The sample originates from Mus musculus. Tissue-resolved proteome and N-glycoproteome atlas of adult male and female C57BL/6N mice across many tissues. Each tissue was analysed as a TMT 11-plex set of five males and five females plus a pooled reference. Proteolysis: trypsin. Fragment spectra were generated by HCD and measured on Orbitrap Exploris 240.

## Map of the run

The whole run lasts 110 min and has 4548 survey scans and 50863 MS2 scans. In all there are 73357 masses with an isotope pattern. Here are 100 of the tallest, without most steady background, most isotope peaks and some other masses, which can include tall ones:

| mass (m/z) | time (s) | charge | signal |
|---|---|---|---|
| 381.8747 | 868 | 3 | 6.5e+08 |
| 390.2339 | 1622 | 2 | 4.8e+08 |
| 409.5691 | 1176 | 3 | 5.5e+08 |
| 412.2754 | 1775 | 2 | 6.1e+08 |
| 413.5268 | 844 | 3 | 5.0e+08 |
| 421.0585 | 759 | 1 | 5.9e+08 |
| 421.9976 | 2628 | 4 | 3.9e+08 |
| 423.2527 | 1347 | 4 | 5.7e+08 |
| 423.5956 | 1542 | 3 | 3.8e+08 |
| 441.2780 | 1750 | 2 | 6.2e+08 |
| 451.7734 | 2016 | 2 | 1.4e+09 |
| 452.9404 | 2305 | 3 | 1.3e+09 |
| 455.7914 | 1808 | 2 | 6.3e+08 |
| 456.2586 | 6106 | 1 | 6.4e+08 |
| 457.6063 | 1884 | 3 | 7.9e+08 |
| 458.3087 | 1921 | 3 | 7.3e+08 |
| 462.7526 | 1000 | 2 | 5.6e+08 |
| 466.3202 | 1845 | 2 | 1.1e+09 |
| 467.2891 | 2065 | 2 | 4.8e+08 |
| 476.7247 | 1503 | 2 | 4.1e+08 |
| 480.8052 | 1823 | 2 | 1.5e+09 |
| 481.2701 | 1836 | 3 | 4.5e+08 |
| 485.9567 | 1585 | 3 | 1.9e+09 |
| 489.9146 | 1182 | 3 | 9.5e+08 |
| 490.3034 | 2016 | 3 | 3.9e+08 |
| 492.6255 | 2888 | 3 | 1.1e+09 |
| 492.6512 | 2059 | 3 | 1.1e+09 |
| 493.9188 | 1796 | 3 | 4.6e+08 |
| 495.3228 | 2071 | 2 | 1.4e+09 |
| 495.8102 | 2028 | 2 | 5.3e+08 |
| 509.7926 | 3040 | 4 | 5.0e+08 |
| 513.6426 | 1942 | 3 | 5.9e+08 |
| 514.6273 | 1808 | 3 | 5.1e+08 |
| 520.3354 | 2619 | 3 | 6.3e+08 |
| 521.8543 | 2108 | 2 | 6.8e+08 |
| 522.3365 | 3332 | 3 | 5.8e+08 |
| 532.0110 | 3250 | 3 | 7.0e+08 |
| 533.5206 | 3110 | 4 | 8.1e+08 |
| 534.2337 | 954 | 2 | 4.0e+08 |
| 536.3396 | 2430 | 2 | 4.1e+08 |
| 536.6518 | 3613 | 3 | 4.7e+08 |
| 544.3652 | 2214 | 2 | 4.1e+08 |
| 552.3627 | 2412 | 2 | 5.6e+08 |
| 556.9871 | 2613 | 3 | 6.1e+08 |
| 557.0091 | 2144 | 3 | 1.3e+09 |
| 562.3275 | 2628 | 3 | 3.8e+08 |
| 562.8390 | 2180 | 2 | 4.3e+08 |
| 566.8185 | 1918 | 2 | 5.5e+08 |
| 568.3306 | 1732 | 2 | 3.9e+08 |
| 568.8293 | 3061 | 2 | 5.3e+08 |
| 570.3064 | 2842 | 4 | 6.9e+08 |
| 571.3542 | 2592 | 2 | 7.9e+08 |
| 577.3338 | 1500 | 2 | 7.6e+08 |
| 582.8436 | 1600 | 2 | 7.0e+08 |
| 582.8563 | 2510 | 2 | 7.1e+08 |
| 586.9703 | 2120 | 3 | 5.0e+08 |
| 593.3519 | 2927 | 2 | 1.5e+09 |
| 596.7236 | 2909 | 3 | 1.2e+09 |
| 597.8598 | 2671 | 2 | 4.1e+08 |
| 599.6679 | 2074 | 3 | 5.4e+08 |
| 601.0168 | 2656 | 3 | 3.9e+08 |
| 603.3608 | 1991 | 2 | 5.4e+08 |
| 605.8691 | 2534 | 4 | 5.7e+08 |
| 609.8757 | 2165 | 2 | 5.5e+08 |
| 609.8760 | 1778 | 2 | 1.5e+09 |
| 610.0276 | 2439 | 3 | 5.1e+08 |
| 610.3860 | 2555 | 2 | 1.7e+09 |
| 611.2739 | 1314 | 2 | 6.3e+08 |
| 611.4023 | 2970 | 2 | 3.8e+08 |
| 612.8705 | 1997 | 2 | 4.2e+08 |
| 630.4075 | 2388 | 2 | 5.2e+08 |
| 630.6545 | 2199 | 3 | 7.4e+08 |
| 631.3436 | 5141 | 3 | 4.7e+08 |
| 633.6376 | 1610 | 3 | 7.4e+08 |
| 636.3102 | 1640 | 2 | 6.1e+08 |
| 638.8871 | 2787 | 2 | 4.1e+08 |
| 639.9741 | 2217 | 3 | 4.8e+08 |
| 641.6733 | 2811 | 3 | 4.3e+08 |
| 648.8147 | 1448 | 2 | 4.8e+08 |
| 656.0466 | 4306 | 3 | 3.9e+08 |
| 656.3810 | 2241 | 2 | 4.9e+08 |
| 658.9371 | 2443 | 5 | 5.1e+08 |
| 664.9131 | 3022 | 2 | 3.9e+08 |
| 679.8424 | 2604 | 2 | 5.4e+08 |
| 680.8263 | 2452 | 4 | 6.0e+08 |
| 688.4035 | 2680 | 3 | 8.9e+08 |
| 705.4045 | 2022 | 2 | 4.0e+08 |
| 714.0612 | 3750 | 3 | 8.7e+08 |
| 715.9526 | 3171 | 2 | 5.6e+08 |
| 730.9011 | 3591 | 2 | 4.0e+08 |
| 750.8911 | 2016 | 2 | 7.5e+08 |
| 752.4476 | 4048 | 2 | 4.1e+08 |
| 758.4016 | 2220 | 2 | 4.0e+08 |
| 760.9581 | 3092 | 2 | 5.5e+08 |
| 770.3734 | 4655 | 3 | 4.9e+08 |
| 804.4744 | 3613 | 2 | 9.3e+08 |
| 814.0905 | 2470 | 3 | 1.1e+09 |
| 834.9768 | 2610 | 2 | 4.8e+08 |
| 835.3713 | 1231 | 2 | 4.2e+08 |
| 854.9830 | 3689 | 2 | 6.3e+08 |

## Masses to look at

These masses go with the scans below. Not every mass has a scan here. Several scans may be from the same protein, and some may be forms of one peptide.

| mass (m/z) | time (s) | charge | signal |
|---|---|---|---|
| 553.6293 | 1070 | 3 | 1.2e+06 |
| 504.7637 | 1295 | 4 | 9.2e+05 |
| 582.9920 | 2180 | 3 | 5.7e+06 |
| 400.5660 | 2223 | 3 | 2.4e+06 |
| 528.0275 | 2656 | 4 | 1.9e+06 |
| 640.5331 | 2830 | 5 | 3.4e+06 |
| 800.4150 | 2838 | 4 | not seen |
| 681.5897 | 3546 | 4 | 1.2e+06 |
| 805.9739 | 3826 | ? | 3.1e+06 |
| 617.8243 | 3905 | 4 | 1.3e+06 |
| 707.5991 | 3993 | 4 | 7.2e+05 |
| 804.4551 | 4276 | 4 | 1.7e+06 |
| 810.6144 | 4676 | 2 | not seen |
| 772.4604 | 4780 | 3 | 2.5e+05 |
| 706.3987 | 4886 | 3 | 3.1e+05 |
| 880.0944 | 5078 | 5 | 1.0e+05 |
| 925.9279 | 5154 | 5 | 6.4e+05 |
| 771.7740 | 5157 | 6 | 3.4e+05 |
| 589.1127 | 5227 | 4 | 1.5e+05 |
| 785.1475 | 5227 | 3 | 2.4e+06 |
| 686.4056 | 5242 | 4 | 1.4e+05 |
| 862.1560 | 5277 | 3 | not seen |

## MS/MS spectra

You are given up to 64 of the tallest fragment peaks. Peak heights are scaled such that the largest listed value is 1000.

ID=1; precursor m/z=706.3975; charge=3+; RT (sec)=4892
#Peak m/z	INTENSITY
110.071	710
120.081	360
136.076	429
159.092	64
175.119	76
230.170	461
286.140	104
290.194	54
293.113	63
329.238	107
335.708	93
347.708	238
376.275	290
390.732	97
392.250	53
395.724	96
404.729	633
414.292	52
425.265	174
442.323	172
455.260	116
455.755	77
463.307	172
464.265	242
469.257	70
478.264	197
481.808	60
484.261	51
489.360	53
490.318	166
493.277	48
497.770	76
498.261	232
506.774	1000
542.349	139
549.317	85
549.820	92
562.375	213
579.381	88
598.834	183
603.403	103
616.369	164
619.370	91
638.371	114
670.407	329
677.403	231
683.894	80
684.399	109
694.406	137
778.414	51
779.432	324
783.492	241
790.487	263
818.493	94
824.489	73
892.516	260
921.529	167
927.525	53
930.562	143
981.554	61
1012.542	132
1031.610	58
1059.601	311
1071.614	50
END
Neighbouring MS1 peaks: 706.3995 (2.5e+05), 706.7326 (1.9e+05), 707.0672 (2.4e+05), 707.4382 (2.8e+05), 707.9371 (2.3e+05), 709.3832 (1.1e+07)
Assignment: [TMT6plex]-ALQQIFEHMLDVSK[TMT6plex]
Assignment confidence: near certain, 99%
Also possible: none close
From: Complement C2 (Gm20547, B8JJN0)
Ion assignments: [(376.275, "y1 +K[TMT6plex]"), (463.307, "y2 +S"), (562.375, "y3 +V"), (677.403, "y4 +D"), (790.487, "y5 +L"), (921.529, "y6 +M"), (414.292, "b2 +[TMT6plex]-AL"), (542.349, "b3 +Q"), (670.407, "b4 +Q"), (783.492, "b5 +I"), (930.562, "b6 +F"), (1059.601, "b7 +E"), (598.834, "b8++ +H"), (778.414, "b11++ +MLD"), (1031.610, "a7"), (110.071, "imm. H"), (120.081, "imm. F"), (230.170, "tag ion")]

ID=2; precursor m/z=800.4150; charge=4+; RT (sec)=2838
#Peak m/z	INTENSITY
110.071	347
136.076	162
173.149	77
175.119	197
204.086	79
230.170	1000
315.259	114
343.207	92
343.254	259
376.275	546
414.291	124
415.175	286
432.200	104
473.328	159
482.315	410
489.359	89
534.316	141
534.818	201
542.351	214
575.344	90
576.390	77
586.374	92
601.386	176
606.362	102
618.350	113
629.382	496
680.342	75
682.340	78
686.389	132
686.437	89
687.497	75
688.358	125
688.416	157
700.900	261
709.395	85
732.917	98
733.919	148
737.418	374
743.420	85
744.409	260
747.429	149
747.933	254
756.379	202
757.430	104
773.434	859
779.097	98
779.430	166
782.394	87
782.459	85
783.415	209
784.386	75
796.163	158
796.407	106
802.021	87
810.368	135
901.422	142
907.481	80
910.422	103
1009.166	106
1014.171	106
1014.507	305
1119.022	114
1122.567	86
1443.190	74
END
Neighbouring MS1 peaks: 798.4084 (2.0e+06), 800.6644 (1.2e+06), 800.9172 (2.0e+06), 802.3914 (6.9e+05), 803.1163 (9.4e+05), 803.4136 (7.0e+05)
Assignment: [TMT6plex]-FHTVRDEEC[Carbamidomethyl]SELSMVADK[TMT6plex]TEK[TMT6plex]
Assignment confidence: very likely, 90%
Also possible: none close
From: Major urinary protein 11 (Mup11, P04938) (or a close relative)
Ion assignments: [(376.275, "y1 +K[TMT6plex]"), (606.362, "y3 +TE"), (482.315, "y4++ +K[TMT6plex]"), (575.344, "y6++ +AD"), (733.919, "y9++ +SMV"), (810.368, "b11++"), (910.422, "b13++ +LS"), (901.422, "b13-H2O++"), (796.163, "parent-NH3++++"), (110.071, "imm. H"), (230.170, "tag ion"), (796.407, "parent-NH3++++ isotope")]

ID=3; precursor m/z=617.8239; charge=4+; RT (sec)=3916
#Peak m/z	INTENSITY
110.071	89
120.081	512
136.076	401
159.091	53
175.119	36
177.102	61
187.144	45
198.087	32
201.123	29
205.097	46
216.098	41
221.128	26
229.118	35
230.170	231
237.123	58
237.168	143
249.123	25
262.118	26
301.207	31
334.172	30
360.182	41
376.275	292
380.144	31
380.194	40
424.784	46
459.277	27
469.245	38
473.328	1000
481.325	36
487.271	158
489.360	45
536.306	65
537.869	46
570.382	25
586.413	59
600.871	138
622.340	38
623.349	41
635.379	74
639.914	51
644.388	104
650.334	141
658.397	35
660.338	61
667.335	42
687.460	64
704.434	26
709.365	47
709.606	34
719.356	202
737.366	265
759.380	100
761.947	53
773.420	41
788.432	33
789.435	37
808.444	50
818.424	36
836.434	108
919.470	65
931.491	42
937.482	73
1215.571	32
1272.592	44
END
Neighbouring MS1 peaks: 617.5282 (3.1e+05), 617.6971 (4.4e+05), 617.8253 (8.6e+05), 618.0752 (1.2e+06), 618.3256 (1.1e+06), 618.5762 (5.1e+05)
Assignment: [TMT6plex]-AGEYSVTYDGFNTFTIPK[TMT6plex]
Assignment confidence: near certain, 99%
Also possible: none close
From: Major urinary protein 11 (Mup11, P04938) (or a close relative)
Ion assignments: [(376.275, "y1 +K[TMT6plex]"), (473.328, "y2 +P"), (237.168, "y2++"), (586.413, "y3 +I"), (687.460, "y4 +T"), (301.207, "b1 +[TMT6plex]-A"), (487.271, "b3 +GE"), (650.334, "b4 +Y"), (737.366, "b5 +S"), (836.434, "b6 +V"), (937.482, "b7 +T"), (1215.571, "b9 +YD"), (1272.592, "b10 +G"), (719.356, "b5-H2O"), (818.424, "b6-H2O"), (919.470, "b7-H2O"), (459.277, "a3"), (622.340, "a4"), (808.444, "a6"), (177.102, "GF-CO internal"), (198.087, "NT-H2O internal"), (201.123, "VT internal"), (205.097, "GF internal"), (216.098, "NT internal"), (221.128, "TF-CO internal"), (249.123, "TF internal"), (262.118, "FN internal"), (380.144, "EYS internal"), (120.081, "imm. F"), (136.076, "imm. Y"), (230.170, "tag ion")]

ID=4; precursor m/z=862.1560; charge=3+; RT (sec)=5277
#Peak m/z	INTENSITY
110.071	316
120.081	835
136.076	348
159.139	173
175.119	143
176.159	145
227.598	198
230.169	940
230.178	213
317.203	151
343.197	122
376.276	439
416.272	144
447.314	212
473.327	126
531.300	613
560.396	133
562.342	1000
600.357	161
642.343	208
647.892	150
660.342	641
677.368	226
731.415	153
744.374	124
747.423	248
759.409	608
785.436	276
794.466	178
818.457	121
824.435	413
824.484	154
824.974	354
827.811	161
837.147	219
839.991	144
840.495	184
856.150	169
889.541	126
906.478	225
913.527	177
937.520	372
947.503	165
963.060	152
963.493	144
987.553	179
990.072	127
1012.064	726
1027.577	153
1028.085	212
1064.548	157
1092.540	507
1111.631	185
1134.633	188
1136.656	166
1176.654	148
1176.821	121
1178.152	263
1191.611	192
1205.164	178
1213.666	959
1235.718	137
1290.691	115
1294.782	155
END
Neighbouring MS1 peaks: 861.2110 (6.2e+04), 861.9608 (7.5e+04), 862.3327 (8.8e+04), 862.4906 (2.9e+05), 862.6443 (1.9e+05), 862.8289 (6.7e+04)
Assignment: [TMT6plex]-SVDEVFGEVVK[TMT6plex]IFDK[TMT6plex]EG
Assignment confidence: near certain, 99%
Also possible: none close
From: UMP-CMP kinase (Cmpk1, Q9DBP5)
Ion assignments: [(562.342, "y3 +K[TMT6plex]EG"), (677.368, "y4 +D"), (824.435, "y5 +F"), (937.520, "y6 +I"), (1294.782, "y7 +K[TMT6plex]"), (647.892, "y7++"), (839.991, "y11++"), (913.527, "y12++ +F"), (963.060, "y13++ +V"), (1027.577, "y14++ +E"), (1134.633, "y16++ +VD"), (317.203, "b1 +[TMT6plex]-S"), (416.272, "b2 +V"), (531.300, "b3 +D"), (660.342, "b4 +E"), (759.409, "b5 +V"), (906.478, "b6 +F"), (963.493, "b7 +G"), (1092.540, "b8 +E"), (1191.611, "b9 +V"), (1290.691, "b10 +V"), (1012.064, "b14++"), (731.415, "a5"), (1064.548, "a8"), (856.150, "parent-H2O+++"), (120.081, "imm. F"), (230.169, "tag ion"), (840.495, "y11++ isotope"), (1028.085, "y14++ isotope")]

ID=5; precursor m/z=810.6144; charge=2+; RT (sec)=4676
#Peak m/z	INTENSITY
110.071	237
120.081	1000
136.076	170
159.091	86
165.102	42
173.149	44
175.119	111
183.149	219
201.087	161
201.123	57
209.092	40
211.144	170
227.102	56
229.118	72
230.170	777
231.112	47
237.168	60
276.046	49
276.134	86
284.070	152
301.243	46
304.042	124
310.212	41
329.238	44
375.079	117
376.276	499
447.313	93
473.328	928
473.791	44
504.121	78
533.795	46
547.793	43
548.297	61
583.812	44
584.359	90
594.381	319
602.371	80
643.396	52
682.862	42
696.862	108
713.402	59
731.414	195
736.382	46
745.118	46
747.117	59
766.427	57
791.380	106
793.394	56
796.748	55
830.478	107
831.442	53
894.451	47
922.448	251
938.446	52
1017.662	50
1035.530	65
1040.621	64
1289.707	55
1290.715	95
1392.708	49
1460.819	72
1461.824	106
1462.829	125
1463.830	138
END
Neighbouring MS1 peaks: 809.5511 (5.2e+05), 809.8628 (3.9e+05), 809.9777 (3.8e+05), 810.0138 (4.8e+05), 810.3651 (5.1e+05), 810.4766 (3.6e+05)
Assignment: unassigned

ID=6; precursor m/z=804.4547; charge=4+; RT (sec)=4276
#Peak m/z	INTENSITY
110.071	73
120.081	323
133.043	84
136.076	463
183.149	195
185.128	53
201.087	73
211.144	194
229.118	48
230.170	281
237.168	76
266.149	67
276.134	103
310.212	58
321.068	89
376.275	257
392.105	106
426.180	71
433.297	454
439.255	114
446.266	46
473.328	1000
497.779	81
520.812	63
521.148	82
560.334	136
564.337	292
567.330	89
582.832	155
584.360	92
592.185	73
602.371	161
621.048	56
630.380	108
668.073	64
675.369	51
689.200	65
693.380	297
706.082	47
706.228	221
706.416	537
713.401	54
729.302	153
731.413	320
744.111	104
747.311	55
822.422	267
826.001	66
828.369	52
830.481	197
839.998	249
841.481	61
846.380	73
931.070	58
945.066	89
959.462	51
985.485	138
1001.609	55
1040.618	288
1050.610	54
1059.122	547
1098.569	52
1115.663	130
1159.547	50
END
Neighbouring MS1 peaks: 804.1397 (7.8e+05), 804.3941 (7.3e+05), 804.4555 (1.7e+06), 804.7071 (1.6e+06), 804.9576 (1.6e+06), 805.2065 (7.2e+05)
Assignment: [TMT6plex]-RIQTYLESTK[TMT6plex]PIIDLYEEMGK[TMT6plex]
Assignment confidence: near certain, 99%
Also possible: none close
From: UMP-CMP kinase (Cmpk1, Q9DBP5)
Ion assignments: [(376.275, "y1 +K[TMT6plex]"), (433.297, "y2 +G"), (564.337, "y3 +M"), (693.380, "y4 +E"), (822.422, "y5 +E"), (985.485, "y6 +Y"), (1098.569, "y7 +L"), (446.266, "b5++"), (567.330, "b7++ +LE"), (839.998, "b10++ +STK[TMT6plex]"), (560.334, "b10+++"), (945.066, "b12++ +PI"), (630.380, "b12+++"), (1001.609, "b13++ +I"), (668.073, "b13+++"), (1059.122, "b14++ +D"), (706.416, "b14+++"), (1115.663, "b15++ +L"), (744.111, "b15+++"), (841.481, "b17+++ +YE"), (675.369, "y4-H2O"), (1050.610, "b14-NH3++"), (183.149, "PI-CO internal"), (211.144, "PI internal"), (229.118, "ID internal"), (439.255, "PIID internal"), (136.076, "imm. Y"), (230.170, "tag ion")]

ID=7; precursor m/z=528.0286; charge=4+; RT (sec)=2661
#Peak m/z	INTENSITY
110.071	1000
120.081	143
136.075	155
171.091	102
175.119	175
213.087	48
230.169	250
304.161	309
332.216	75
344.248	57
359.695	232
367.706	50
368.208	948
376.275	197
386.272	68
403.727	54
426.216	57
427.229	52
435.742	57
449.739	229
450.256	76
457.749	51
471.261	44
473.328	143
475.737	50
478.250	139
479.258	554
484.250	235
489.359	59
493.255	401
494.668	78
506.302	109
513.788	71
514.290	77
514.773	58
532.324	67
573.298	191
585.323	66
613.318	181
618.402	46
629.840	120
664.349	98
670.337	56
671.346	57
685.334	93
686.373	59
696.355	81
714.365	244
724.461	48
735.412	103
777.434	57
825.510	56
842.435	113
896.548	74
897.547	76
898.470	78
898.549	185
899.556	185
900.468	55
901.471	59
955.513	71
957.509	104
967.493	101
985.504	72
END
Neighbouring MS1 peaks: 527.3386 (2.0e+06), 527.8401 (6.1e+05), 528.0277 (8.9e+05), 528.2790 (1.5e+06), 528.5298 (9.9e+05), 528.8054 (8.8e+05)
Assignment: [TMT6plex]-YGYTHLSAGELLRDER
Assignment confidence: very likely, 90%
Also possible: none close
From: UMP-CMP kinase (Cmpk1, Q9DBP5)
Ion assignments: [(175.119, "y1 +R"), (304.161, "y2 +E"), (573.298, "y10++"), (629.840, "y11++ +L"), (450.256, "b2 +[TMT6plex]-YG"), (613.318, "b3 +Y"), (714.365, "b4 +T"), (426.216, "b5++ +H"), (671.346, "y5-NH3"), (696.355, "b4-H2O"), (585.323, "a3"), (686.373, "a4"), (110.071, "imm. H"), (136.075, "imm. Y"), (230.169, "tag ion")]

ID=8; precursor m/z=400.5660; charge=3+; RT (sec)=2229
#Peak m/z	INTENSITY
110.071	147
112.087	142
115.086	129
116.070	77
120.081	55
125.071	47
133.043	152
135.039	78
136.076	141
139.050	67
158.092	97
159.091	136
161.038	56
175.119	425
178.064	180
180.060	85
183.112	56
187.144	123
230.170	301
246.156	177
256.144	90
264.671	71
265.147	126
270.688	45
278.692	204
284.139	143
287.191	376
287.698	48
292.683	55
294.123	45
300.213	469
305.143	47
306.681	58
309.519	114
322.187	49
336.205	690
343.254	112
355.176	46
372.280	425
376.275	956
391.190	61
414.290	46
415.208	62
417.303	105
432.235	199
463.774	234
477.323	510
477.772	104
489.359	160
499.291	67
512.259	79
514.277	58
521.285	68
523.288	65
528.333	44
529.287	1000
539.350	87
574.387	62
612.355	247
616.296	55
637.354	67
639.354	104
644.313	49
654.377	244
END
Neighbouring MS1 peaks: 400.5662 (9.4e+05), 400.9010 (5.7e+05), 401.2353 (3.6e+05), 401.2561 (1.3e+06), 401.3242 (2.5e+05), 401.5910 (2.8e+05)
Assignment: [TMT6plex]-GLRDPWAR
Assignment confidence: near certain, 99%
Also possible: none close
From: NADH dehydrogenase [ubiquinone] 1 beta subcomplex subunit 3 (Ndufb3, Q9CQZ6)
Ion assignments: [(175.119, "y1 +R"), (246.156, "y2 +A"), (432.235, "y3 +W"), (529.287, "y4 +P"), (265.147, "y4++"), (644.313, "y5 +D"), (287.191, "b1 +[TMT6plex]-G"), (278.692, "b3++ +LR"), (336.205, "b4++ +D"), (477.772, "b6++ +PW"), (158.092, "y1-NH3"), (415.208, "y3-NH3"), (512.259, "y4-NH3"), (539.350, "b3-NH3"), (654.377, "b4-NH3"), (372.280, "a2"), (256.144, "PW-CO internal"), (284.139, "PW internal"), (355.176, "PWA internal"), (112.087, "imm. R-NH3"), (159.091, "imm. W"), (230.170, "tag ion")]

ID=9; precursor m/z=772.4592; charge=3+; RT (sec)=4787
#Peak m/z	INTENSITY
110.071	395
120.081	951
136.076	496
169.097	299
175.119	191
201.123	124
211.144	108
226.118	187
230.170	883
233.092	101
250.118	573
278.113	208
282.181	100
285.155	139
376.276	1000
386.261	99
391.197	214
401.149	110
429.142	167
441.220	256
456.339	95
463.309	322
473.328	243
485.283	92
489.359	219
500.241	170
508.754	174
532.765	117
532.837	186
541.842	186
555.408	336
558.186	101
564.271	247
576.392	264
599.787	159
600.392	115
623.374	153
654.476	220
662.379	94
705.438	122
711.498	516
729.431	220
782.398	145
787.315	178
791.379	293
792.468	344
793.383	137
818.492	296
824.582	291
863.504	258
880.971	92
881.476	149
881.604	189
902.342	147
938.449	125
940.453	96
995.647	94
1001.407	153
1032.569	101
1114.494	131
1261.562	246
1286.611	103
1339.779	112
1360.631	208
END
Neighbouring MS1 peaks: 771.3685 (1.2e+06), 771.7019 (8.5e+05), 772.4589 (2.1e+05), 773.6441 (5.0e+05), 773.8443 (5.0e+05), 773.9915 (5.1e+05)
Assignment: [TMT6plex]-ILVVGIGNSAADIASELSK[TMT6plex]
Assignment confidence: near certain, 99%
Also possible: none close
From: Dimethylaniline monooxygenase [N-oxide-forming] 2 (Fmo2, Q8K2I3)
Ion assignments: [(376.276, "y1 +K[TMT6plex]"), (463.309, "y2 +S"), (576.392, "y3 +L"), (705.438, "y4 +E"), (792.468, "y5 +S"), (863.504, "y6 +A"), (456.339, "b2 +[TMT6plex]-IL"), (555.408, "b3 +V"), (654.476, "b4 +V"), (711.498, "b5 +G"), (824.582, "b6 +I"), (881.604, "b7 +G"), (995.647, "b8 +N"), (1339.779, "b12"), (285.155, "IGN internal"), (230.170, "tag ion")]

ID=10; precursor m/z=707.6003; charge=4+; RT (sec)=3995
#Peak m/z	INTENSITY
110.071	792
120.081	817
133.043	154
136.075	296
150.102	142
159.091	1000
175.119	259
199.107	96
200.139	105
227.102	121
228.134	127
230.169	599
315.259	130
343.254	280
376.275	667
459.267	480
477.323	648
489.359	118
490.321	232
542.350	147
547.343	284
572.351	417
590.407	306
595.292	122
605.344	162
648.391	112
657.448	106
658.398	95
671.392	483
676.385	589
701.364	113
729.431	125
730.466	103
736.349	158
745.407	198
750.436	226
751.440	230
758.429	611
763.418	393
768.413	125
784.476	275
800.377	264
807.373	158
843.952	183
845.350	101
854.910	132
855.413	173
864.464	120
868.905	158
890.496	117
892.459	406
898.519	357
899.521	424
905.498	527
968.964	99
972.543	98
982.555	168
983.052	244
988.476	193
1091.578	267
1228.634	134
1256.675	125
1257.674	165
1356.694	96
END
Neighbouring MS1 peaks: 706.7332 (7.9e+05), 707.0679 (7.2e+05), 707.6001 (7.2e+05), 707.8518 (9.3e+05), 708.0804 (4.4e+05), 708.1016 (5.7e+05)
Assignment: [TMT6plex]-IFGESEPESHEQHWFWIGLNR
Assignment confidence: near certain, 99%
Also possible: none close
From: C-type mannose receptor 2 (Mrc2, Q64449)
Ion assignments: [(175.119, "y1 +R"), (459.267, "y4 +GLN"), (572.351, "y5 +I"), (758.429, "y6 +W"), (905.498, "y7 +F"), (1091.578, "y8 +W"), (1228.634, "y9 +H"), (1356.694, "y10 +Q"), (855.413, "y13++ +SHE"), (343.254, "b1 +[TMT6plex]-I"), (490.321, "b2 +F"), (547.343, "b3 +G"), (676.385, "b4 +E"), (763.418, "b5 +S"), (892.459, "b6 +E"), (736.349, "b11++"), (800.377, "b12++ +Q"), (868.905, "b13++ +H"), (745.407, "b5-H2O"), (315.259, "a1"), (648.391, "a4"), (864.464, "a6"), (199.107, "EP-CO internal"), (200.139, "LN-CO internal"), (227.102, "EP internal"), (228.134, "LN internal"), (110.071, "imm. H"), (120.081, "imm. F"), (159.091, "imm. W"), (230.169, "tag ion")]

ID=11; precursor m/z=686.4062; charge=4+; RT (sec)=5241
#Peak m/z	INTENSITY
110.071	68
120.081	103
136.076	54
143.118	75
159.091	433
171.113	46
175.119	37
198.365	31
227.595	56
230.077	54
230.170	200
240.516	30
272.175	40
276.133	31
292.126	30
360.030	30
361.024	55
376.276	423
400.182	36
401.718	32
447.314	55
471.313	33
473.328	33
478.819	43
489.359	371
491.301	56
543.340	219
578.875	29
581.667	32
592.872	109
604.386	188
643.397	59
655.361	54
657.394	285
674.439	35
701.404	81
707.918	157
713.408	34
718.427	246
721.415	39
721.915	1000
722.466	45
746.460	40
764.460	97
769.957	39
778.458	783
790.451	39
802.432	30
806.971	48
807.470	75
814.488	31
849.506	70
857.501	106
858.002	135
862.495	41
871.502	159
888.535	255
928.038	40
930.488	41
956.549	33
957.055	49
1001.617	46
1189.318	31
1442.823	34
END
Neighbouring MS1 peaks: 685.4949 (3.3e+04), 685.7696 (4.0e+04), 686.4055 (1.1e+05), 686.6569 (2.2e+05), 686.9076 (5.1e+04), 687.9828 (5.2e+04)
Assignment: [TMT6plex]-QIK[TMT6plex]QEVEELWIGLNDLK[TMT6plex]
Assignment confidence: near certain, 99%
Also possible: none close
From: C-type mannose receptor 2 (Mrc2, Q64449)
Ion assignments: [(376.276, "y1 +K[TMT6plex]"), (489.359, "y2 +L"), (604.386, "y3 +D"), (718.427, "y4 +N"), (888.535, "y6 +GL"), (1001.617, "y7 +I"), (471.313, "b2 +[TMT6plex]-QI"), (478.819, "b4++ +K[TMT6plex]Q"), (543.340, "b5++ +E"), (592.872, "b6++ +V"), (657.394, "b7++ +E"), (1442.823, "b8 +E"), (721.915, "b8++"), (778.458, "b9++ +L"), (871.502, "b10++ +W"), (928.038, "b11++ +I"), (956.549, "b12++ +G"), (701.404, "y4-NH3"), (814.488, "y5-NH3"), (713.408, "b8-NH3++"), (862.495, "b10-H2O++"), (143.118, "IG-CO internal"), (171.113, "IG internal"), (230.077, "ND internal"), (400.182, "GLND internal"), (159.091, "imm. W"), (230.170, "tag ion"), (957.055, "b12++ isotope")]

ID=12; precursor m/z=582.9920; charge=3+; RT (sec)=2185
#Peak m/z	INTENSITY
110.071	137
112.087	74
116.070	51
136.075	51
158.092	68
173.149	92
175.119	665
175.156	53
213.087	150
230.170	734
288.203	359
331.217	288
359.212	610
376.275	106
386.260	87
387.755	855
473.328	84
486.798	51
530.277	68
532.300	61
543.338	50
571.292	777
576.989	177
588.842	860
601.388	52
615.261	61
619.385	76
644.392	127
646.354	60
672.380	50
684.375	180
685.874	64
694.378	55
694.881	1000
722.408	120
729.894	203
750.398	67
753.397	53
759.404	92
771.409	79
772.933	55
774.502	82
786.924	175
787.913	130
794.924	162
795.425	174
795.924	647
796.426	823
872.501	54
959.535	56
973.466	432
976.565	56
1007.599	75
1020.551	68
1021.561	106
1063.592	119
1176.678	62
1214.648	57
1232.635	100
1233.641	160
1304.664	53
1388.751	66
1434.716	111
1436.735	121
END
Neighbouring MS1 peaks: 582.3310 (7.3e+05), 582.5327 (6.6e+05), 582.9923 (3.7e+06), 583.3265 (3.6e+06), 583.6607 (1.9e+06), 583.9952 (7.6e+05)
Assignment: [TMT6plex]-EPDLSSDIK[TMT6plex]ER
Assignment confidence: near certain, 99%
Also possible: none close
From: Major urinary protein 11 (Mup11, P04938) (or a close relative)
Ion assignments: [(175.119, "y1 +R"), (774.502, "y4 +IK[TMT6plex]E"), (387.755, "y4++"), (976.565, "y6 +SD"), (1063.592, "y7 +S"), (532.300, "y7++"), (1176.678, "y8 +L"), (588.842, "y8++"), (646.354, "y9++ +D"), (1388.751, "y10 +P"), (694.881, "y10++"), (359.212, "b1 +[TMT6plex]-E"), (571.292, "b3 +PD"), (684.375, "b4 +L"), (771.409, "b5 +S"), (973.466, "b7 +SD"), (722.408, "b9++ +IK[TMT6plex]"), (786.924, "b10++ +E"), (158.092, "y1-NH3"), (644.392, "y3-NH3"), (872.501, "y5-NH3"), (959.535, "y6-NH3"), (685.874, "y10-H2O++"), (753.397, "b5-H2O"), (576.989, "parent-H2O+++"), (213.087, "PD internal"), (615.261, "PDLSSD internal"), (112.087, "imm. R-NH3"), (230.170, "tag ion")]

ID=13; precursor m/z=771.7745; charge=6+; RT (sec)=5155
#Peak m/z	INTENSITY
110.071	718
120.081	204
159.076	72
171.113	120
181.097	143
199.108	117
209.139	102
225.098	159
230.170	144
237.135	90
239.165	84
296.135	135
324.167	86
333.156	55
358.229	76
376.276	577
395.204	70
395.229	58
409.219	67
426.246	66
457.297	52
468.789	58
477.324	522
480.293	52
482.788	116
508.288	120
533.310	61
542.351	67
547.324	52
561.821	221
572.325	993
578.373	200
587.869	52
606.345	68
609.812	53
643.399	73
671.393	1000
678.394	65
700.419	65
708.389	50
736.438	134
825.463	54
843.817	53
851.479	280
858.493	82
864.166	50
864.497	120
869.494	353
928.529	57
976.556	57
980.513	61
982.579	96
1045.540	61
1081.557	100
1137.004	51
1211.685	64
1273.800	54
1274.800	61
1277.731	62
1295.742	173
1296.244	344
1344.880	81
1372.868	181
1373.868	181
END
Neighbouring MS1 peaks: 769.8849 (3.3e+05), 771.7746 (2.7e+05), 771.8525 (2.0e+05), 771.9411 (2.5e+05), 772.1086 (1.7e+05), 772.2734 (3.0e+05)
Assignment: [TMT6plex]-QVDVPTLTGAFGILASHVPTLQVLRPGLVVVHTEDGTTTK[TMT6plex]
Assignment confidence: very likely, 90%
Also possible: none close
From: ATP synthase F(1) complex subunit delta, mitochondrial (Atp5f1d, Q9D3D9)
Ion assignments: [(376.276, "y1 +K[TMT6plex]"), (477.324, "y2 +T"), (239.165, "y2++"), (578.373, "y3 +T"), (736.438, "y5 +GT"), (980.513, "y7 +ED"), (1081.557, "y8 +T"), (609.812, "y9++ +H"), (1295.742, "y22++"), (864.166, "y22+++"), (358.229, "b1 +[TMT6plex]-Q"), (457.297, "b2 +V"), (572.325, "b3 +D"), (671.393, "b4 +V"), (869.494, "b6 +PT"), (982.579, "b7 +L"), (1211.685, "b10 +TGA"), (643.399, "a4"), (159.076, "TG internal"), (171.113, "GI internal"), (181.097, "PT-H2O internal"), (199.108, "PT internal"), (209.139, "HV-CO internal"), (225.098, "SH internal"), (237.135, "HV internal"), (296.135, "ASH internal"), (324.167, "SHV internal"), (333.156, "GAFG internal"), (395.204, "ASHV internal"), (409.219, "LASH internal"), (110.071, "imm. H"), (120.081, "imm. F"), (230.170, "tag ion"), (864.497, "y22+++ isotope"), (1296.244, "y22++ isotope")]

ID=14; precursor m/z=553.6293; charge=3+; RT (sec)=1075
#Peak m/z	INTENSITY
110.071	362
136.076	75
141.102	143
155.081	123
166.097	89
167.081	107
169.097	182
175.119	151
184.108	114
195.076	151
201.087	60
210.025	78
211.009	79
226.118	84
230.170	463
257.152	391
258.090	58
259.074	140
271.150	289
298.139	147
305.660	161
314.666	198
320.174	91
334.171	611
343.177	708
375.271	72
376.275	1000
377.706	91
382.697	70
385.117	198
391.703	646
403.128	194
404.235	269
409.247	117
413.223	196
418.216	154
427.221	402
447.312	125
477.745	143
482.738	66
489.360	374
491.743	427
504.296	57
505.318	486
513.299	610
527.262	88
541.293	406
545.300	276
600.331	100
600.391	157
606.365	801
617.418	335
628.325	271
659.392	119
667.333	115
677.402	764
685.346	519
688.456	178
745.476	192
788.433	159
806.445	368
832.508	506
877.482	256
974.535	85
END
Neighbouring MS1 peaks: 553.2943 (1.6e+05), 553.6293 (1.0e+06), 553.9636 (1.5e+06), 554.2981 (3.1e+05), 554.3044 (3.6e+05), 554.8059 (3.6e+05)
Assignment: [TMT6plex]-SSHSGPAEATEK[TMT6plex]
Assignment confidence: near certain, 99%
Also possible: none close
From: C-type mannose receptor 2 (Mrc2, Q64449)
Ion assignments: [(376.275, "y1 +K[TMT6plex]"), (505.318, "y2 +E"), (606.365, "y3 +T"), (677.402, "y4 +A"), (806.445, "y5 +E"), (877.482, "y6 +A"), (974.535, "y7 +P"), (404.235, "b2 +[TMT6plex]-SS"), (541.293, "b3 +H"), (271.150, "b3++"), (628.325, "b4 +S"), (314.666, "b4++"), (685.346, "b5 +G"), (343.177, "b5++"), (391.703, "b6++ +P"), (427.221, "b7++ +A"), (491.743, "b8++ +E"), (527.262, "b9++ +A"), (659.392, "y4-H2O"), (788.433, "y5-H2O"), (305.660, "b4-H2O++"), (667.333, "b5-H2O"), (334.171, "b5-H2O++"), (382.697, "b6-H2O++"), (418.216, "b7-H2O++"), (482.738, "b8-H2O++"), (513.299, "a3"), (600.331, "a4"), (141.102, "PA-CO internal"), (155.081, "GP internal"), (169.097, "PA internal"), (201.087, "AE internal"), (226.118, "GPA internal"), (298.139, "PAE internal"), (110.071, "imm. H"), (230.170, "tag ion")]

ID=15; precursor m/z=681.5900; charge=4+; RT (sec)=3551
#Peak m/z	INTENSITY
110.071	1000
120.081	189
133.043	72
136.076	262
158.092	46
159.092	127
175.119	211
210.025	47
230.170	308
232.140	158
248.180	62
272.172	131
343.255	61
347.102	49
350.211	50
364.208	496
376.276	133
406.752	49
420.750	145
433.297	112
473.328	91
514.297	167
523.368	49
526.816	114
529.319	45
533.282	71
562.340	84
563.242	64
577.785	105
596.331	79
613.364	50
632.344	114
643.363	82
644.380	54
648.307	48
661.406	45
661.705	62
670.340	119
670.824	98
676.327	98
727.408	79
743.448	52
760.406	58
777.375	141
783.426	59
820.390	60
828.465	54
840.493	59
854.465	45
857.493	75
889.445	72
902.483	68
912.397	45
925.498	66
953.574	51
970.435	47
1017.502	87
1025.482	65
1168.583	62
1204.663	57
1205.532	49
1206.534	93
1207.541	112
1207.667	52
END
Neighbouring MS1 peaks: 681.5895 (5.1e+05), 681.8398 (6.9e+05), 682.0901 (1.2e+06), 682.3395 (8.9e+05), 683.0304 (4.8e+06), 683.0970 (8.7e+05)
Assignment: [TMT6plex]-LSSDQEQHWWIGLHTLESDGR
Assignment confidence: near certain, 99%
Also possible: none close
From: C-type mannose receptor 2 (Mrc2, Q64449)
Ion assignments: [(175.119, "y1 +R"), (232.140, "y2 +G"), (563.242, "y5 +ESD"), (676.327, "y6 +L"), (777.375, "y7 +T"), (343.255, "b1 +[TMT6plex]-L"), (632.344, "b4 +SSD"), (760.406, "b5 +Q"), (889.445, "b6 +E"), (1017.502, "b7 +Q"), (577.785, "b8++ +H"), (670.824, "b9++ +W"), (158.092, "y1-NH3"), (110.071, "imm. H"), (159.092, "imm. W"), (230.170, "tag ion")]

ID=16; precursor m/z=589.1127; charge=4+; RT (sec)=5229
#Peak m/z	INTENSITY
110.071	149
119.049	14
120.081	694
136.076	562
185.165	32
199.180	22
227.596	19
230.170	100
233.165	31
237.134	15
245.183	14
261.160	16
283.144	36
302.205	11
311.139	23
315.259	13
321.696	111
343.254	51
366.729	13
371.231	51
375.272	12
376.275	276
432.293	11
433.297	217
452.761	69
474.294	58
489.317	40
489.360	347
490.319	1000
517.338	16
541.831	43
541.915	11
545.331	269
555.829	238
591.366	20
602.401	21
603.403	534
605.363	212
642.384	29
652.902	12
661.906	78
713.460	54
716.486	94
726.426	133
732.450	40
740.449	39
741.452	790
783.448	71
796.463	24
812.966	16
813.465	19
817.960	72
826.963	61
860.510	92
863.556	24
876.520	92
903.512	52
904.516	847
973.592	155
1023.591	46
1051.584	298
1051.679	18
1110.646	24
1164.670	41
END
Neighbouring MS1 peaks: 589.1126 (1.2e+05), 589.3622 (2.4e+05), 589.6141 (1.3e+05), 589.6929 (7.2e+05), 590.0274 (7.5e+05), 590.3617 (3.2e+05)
Assignment: [TMT6plex]-LFLEQIHVLENSLVLK[TMT6plex]
Assignment confidence: near certain, 99%
Also possible: none close
From: Major urinary protein 11 (Mup11, P04938) (or a close relative)
Ion assignments: [(376.275, "y1 +K[TMT6plex]"), (489.360, "y2 +L"), (245.183, "y2++"), (343.254, "b1 +[TMT6plex]-L"), (490.319, "b2 +F"), (603.403, "b3 +L"), (732.450, "b4 +E"), (860.510, "b5 +Q"), (973.592, "b6 +I"), (1110.646, "b7 +H"), (555.829, "b7++"), (605.363, "b8++ +V"), (661.906, "b9++ +L"), (726.426, "b10++ +E"), (783.448, "b11++ +N"), (826.963, "b12++ +S"), (652.902, "b9-H2O++"), (817.960, "b12-H2O++"), (315.259, "a1"), (233.165, "FL-CO internal"), (237.134, "HV internal"), (261.160, "FL internal"), (110.071, "imm. H"), (120.081, "imm. F"), (230.170, "tag ion")]
Likely interfering peptide: [TMT6plex]-IMAPVYFILGGK[TMT6plex], 3+, precursor 589.69. Ions: y2 433.297, b2 474.294, b3 545.331, b4 642.384, y5 716.486, b5 741.452, y6 863.556, b6 904.516, b7 1051.584, b8 1164.670

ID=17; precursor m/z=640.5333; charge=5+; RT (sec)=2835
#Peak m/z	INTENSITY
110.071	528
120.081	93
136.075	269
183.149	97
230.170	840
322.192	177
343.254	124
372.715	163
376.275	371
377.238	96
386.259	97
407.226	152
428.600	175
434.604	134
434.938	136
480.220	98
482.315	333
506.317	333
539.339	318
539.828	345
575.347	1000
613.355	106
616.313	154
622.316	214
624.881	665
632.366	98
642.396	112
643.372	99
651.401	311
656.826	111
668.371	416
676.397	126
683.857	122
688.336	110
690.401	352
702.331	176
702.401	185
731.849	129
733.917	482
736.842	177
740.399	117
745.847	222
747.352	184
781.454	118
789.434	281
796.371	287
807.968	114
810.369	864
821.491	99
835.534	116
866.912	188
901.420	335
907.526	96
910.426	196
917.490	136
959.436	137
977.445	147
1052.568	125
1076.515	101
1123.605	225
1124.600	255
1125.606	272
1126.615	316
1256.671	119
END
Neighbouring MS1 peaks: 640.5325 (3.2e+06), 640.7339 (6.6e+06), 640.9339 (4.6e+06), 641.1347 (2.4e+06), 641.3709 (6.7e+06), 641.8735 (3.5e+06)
Same neutral mass as scan 2, at another charge and at about the same time. Shared peaks include that scan's b11++, b13++, y1, y4++, y6++ and y9++.
Assignment: [TMT6plex]-FHTVRDEEC[Carbamidomethyl]SELSMVADK[TMT6plex]TEK[TMT6plex]
Assignment confidence: near certain, 99%
Also possible: none close
From: Major urinary protein 11 (Mup11, P04938) (or a close relative)
Ion assignments: [(376.275, "y1 +K[TMT6plex]"), (482.315, "y4++ +K[TMT6plex]TE"), (539.828, "y5++ +D"), (575.347, "y6++ +A"), (624.881, "y7++ +V"), (690.401, "y8++ +M"), (733.917, "y9++ +S"), (377.238, "b1 +[TMT6plex]-F"), (622.316, "b8++"), (702.331, "b9++ +C[Carbamidomethyl]"), (745.847, "b10++ +S"), (810.369, "b11++ +E"), (866.912, "b12++ +L"), (910.426, "b13++ +S"), (781.454, "y10-H2O++"), (736.842, "b10-H2O++"), (901.420, "b13-H2O++"), (110.071, "imm. H"), (120.081, "imm. F"), (230.170, "tag ion")]

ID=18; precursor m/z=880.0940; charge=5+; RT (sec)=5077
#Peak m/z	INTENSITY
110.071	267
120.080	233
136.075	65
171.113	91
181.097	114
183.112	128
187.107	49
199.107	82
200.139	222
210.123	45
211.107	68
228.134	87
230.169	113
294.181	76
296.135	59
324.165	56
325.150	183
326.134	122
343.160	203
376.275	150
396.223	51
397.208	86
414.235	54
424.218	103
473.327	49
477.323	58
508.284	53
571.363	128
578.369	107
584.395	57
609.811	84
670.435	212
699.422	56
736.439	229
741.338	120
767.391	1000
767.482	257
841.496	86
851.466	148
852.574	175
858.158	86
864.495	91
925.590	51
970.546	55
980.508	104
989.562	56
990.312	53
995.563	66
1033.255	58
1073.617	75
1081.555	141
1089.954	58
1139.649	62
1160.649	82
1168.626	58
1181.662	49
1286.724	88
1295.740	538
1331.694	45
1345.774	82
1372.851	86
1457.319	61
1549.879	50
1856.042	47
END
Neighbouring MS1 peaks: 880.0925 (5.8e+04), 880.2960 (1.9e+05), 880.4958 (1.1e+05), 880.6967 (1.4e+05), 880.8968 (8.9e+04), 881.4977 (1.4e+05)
Relative to scan 13, the neutral mass is about 229.17 Da lighter. Recurring here: that scan's y1, y2, y3, y5, y7, y8, y9++ and y22++. Moved by the same mass: scan 13's b2 to 228.134, b3 to 343.160.
Assignment: QVDVPTLTGAFGILASHVPTLQVLRPGLVVVHTEDGTTTK[TMT6plex]
Assignment confidence: very likely, 90%
Also possible: none close
From: ATP synthase F(1) complex subunit delta, mitochondrial (Atp5f1d, Q9D3D9)
Ion assignments: [(376.275, "y1 +K[TMT6plex]"), (477.323, "y2 +T"), (578.369, "y3 +T"), (736.439, "y5 +GT"), (851.466, "y6 +D"), (980.508, "y7 +E"), (1081.555, "y8 +T"), (609.811, "y9++ +H"), (1295.740, "y22++"), (1457.319, "y25++ +SHV"), (995.563, "y26+++ +A"), (1033.255, "y27+++ +L"), (1089.954, "y29+++ +GI"), (1181.662, "y32+++ +GAF"), (1286.724, "y35+++ +TLT"), (228.134, "b2 +QV"), (343.160, "b3 +D"), (1139.649, "b33+++"), (210.123, "b2-H2O"), (211.107, "b2-NH3"), (325.150, "b3-H2O"), (326.134, "b3-NH3"), (424.218, "b4-H2O"), (200.139, "a2"), (171.113, "GI internal"), (181.097, "PT-H2O internal"), (199.107, "PT internal"), (296.135, "ASH internal"), (324.165, "SHV internal"), (110.071, "imm. H"), (120.080, "imm. F"), (230.169, "tag ion")]

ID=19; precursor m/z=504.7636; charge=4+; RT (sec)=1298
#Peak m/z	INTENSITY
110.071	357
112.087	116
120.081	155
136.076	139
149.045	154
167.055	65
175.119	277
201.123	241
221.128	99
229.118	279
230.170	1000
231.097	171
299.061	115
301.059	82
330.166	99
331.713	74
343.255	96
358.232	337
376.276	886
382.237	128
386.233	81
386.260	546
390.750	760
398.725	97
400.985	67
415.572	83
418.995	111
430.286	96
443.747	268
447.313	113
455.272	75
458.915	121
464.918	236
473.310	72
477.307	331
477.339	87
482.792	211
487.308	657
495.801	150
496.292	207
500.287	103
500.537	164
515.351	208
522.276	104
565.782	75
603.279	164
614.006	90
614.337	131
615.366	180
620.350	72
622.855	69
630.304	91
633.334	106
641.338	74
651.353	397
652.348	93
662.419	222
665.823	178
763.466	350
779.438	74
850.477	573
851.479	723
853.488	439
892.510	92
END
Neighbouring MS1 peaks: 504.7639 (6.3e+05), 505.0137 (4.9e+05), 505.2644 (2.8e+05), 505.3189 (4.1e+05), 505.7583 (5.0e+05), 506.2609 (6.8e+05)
Assignment: [TMT6plex]-LSQGAAEEDHGC[Carbamidomethyl]RK[TMT6plex]
Assignment confidence: near certain, 99%
Also possible: none close
From: C-type mannose receptor 2 (Mrc2, Q64449)
Ion assignments: [(376.276, "y1 +K[TMT6plex]"), (443.747, "y5++"), (565.782, "y7++ +ED"), (630.304, "y8++ +E"), (665.823, "y9++ +A"), (343.255, "b1 +[TMT6plex]-L"), (430.286, "b2 +S"), (615.366, "b4 +QG"), (515.351, "y2-NH3"), (110.071, "imm. H"), (112.087, "imm. R-NH3"), (230.170, "tag ion")]

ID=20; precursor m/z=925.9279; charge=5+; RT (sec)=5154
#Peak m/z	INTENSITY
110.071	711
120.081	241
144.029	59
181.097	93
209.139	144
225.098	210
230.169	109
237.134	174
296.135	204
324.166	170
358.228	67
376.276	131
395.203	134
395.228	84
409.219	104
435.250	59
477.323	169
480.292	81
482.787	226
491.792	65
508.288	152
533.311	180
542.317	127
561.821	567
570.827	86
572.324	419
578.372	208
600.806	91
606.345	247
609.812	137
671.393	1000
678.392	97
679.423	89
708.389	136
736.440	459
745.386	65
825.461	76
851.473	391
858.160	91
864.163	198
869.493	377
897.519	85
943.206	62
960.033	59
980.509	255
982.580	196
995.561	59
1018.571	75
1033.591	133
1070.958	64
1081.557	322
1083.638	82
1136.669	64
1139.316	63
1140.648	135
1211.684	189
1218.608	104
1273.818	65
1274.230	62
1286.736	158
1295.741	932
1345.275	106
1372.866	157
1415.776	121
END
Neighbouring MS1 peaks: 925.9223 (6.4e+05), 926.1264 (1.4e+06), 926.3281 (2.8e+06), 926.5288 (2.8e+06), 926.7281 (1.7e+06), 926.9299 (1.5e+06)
The same neutral mass as scan 13, at another charge and at about the same time. The peaks in common include that scan's y2, y3, y5, y7, y8, y9++, y22++ and y22+++.
Assignment: [TMT6plex]-QVDVPTLTGAFGILASHVPTLQVLRPGLVVVHTEDGTTTK[TMT6plex]
Assignment confidence: near certain, 99%
Also possible: none close
From: ATP synthase F(1) complex subunit delta, mitochondrial (Atp5f1d, Q9D3D9)
Ion assignments: [(376.276, "y1 +K[TMT6plex]"), (477.323, "y2 +T"), (578.372, "y3 +T"), (679.423, "y4 +T"), (736.440, "y5 +G"), (851.473, "y6 +D"), (980.509, "y7 +E"), (1081.557, "y8 +T"), (1218.608, "y9 +H"), (609.812, "y9++"), (1295.741, "y22++"), (864.163, "y22+++"), (1345.275, "y23++ +V"), (995.561, "y26+++ +ASH"), (1070.958, "y28+++ +IL"), (1286.736, "y35+++"), (358.228, "b1 +[TMT6plex]-Q"), (572.324, "b3 +VD"), (671.393, "b4 +V"), (869.493, "b6 +PT"), (982.580, "b7 +L"), (1140.648, "b9 +TG"), (1211.684, "b10 +A"), (1415.776, "b12 +FG"), (1018.571, "b18++"), (1136.669, "b31+++"), (600.806, "y9-H2O++"), (960.033, "b17-H2O++"), (209.139, "HV-CO internal"), (225.098, "SH internal"), (237.134, "HV internal"), (296.135, "ASH internal"), (324.166, "SHV internal"), (395.203, "ASHV internal"), (409.219, "LASH internal"), (110.071, "imm. H"), (120.081, "imm. F"), (230.169, "tag ion")]

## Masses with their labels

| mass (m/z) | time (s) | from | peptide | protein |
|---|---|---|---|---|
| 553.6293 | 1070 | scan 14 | [TMT6plex]-SSHSGPAEATEK[TMT6plex] | Mrc2 |
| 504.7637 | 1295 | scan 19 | [TMT6plex]-LSQGAAEEDHGC[Carbamidomethyl]RK[TMT6plex] | Mrc2 |
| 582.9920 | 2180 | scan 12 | [TMT6plex]-EPDLSSDIK[TMT6plex]ER | Mup11 (or a close relative) |
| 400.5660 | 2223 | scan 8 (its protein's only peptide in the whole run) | [TMT6plex]-GLRDPWAR | Ndufb3 (rests on one peptide) |
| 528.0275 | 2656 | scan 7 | [TMT6plex]-YGYTHLSAGELLRDER | Cmpk1 |
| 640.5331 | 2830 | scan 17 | [TMT6plex]-FHTVRDEEC[Carbamidomethyl]SELSMVADK[TMT6plex]TEK[TMT6plex] | Mup11 (or a close relative) |
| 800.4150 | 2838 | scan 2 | [TMT6plex]-FHTVRDEEC[Carbamidomethyl]SELSMVADK[TMT6plex]TEK[TMT6plex] | Mup11 (or a close relative) |
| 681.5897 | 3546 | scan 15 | [TMT6plex]-LSSDQEQHWWIGLHTLESDGR | Mrc2 |
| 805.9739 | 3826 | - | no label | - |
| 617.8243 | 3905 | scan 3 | [TMT6plex]-AGEYSVTYDGFNTFTIPK[TMT6plex] | Mup11 (or a close relative) |
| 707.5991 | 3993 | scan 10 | [TMT6plex]-IFGESEPESHEQHWFWIGLNR | Mrc2 |
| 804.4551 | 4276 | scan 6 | [TMT6plex]-RIQTYLESTK[TMT6plex]PIIDLYEEMGK[TMT6plex] | Cmpk1 |
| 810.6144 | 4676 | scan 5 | no label | - |
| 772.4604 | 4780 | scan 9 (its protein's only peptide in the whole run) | [TMT6plex]-ILVVGIGNSAADIASELSK[TMT6plex] | Fmo2 (rests on one peptide) |
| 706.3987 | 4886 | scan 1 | [TMT6plex]-ALQQIFEHMLDVSK[TMT6plex] | Complement C2 (B8JJN0) |
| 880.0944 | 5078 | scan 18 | QVDVPTLTGAFGILASHVPTLQVLRPGLVVVHTEDGTTTK[TMT6plex] | Atp5f1d |
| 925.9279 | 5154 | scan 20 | [TMT6plex]-QVDVPTLTGAFGILASHVPTLQVLRPGLVVVHTEDGTTTK[TMT6plex] | Atp5f1d |
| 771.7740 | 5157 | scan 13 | [TMT6plex]-QVDVPTLTGAFGILASHVPTLQVLRPGLVVVHTEDGTTTK[TMT6plex] | Atp5f1d |
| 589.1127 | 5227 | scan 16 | [TMT6plex]-LFLEQIHVLENSLVLK[TMT6plex] | Mup11 (or a close relative) |
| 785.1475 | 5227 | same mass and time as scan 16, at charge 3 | [TMT6plex]-LFLEQIHVLENSLVLK[TMT6plex] | Mup11 (or a close relative) |
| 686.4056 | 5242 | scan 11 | [TMT6plex]-QIK[TMT6plex]QEVEELWIGLNDLK[TMT6plex] | Mrc2 |
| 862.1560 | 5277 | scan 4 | [TMT6plex]-SVDEVFGEVVK[TMT6plex]IFDK[TMT6plex]EG | Cmpk1 |

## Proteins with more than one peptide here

- Scans 2, 3, 12, 16 and 17: 4 peptides of Major urinary protein 11 (Mup11, P04938). These scans cover residues 59-113 and 142-152 of its 181 residues. Each could also come from a close relative.
- Scans 4, 6 and 7: 3 peptides of UMP-CMP kinase (Cmpk1, Q9DBP5). These scans cover residues 27-42, 151-171 and 180-196 of its 196 residues.
- Scans 10, 11, 14, 15 and 19: 5 peptides of C-type mannose receptor 2 (Mrc2, Q64449). These scans cover residues 431-447, 509-522, 729-749, 878-898 and 1454-1465 of its 1479 residues.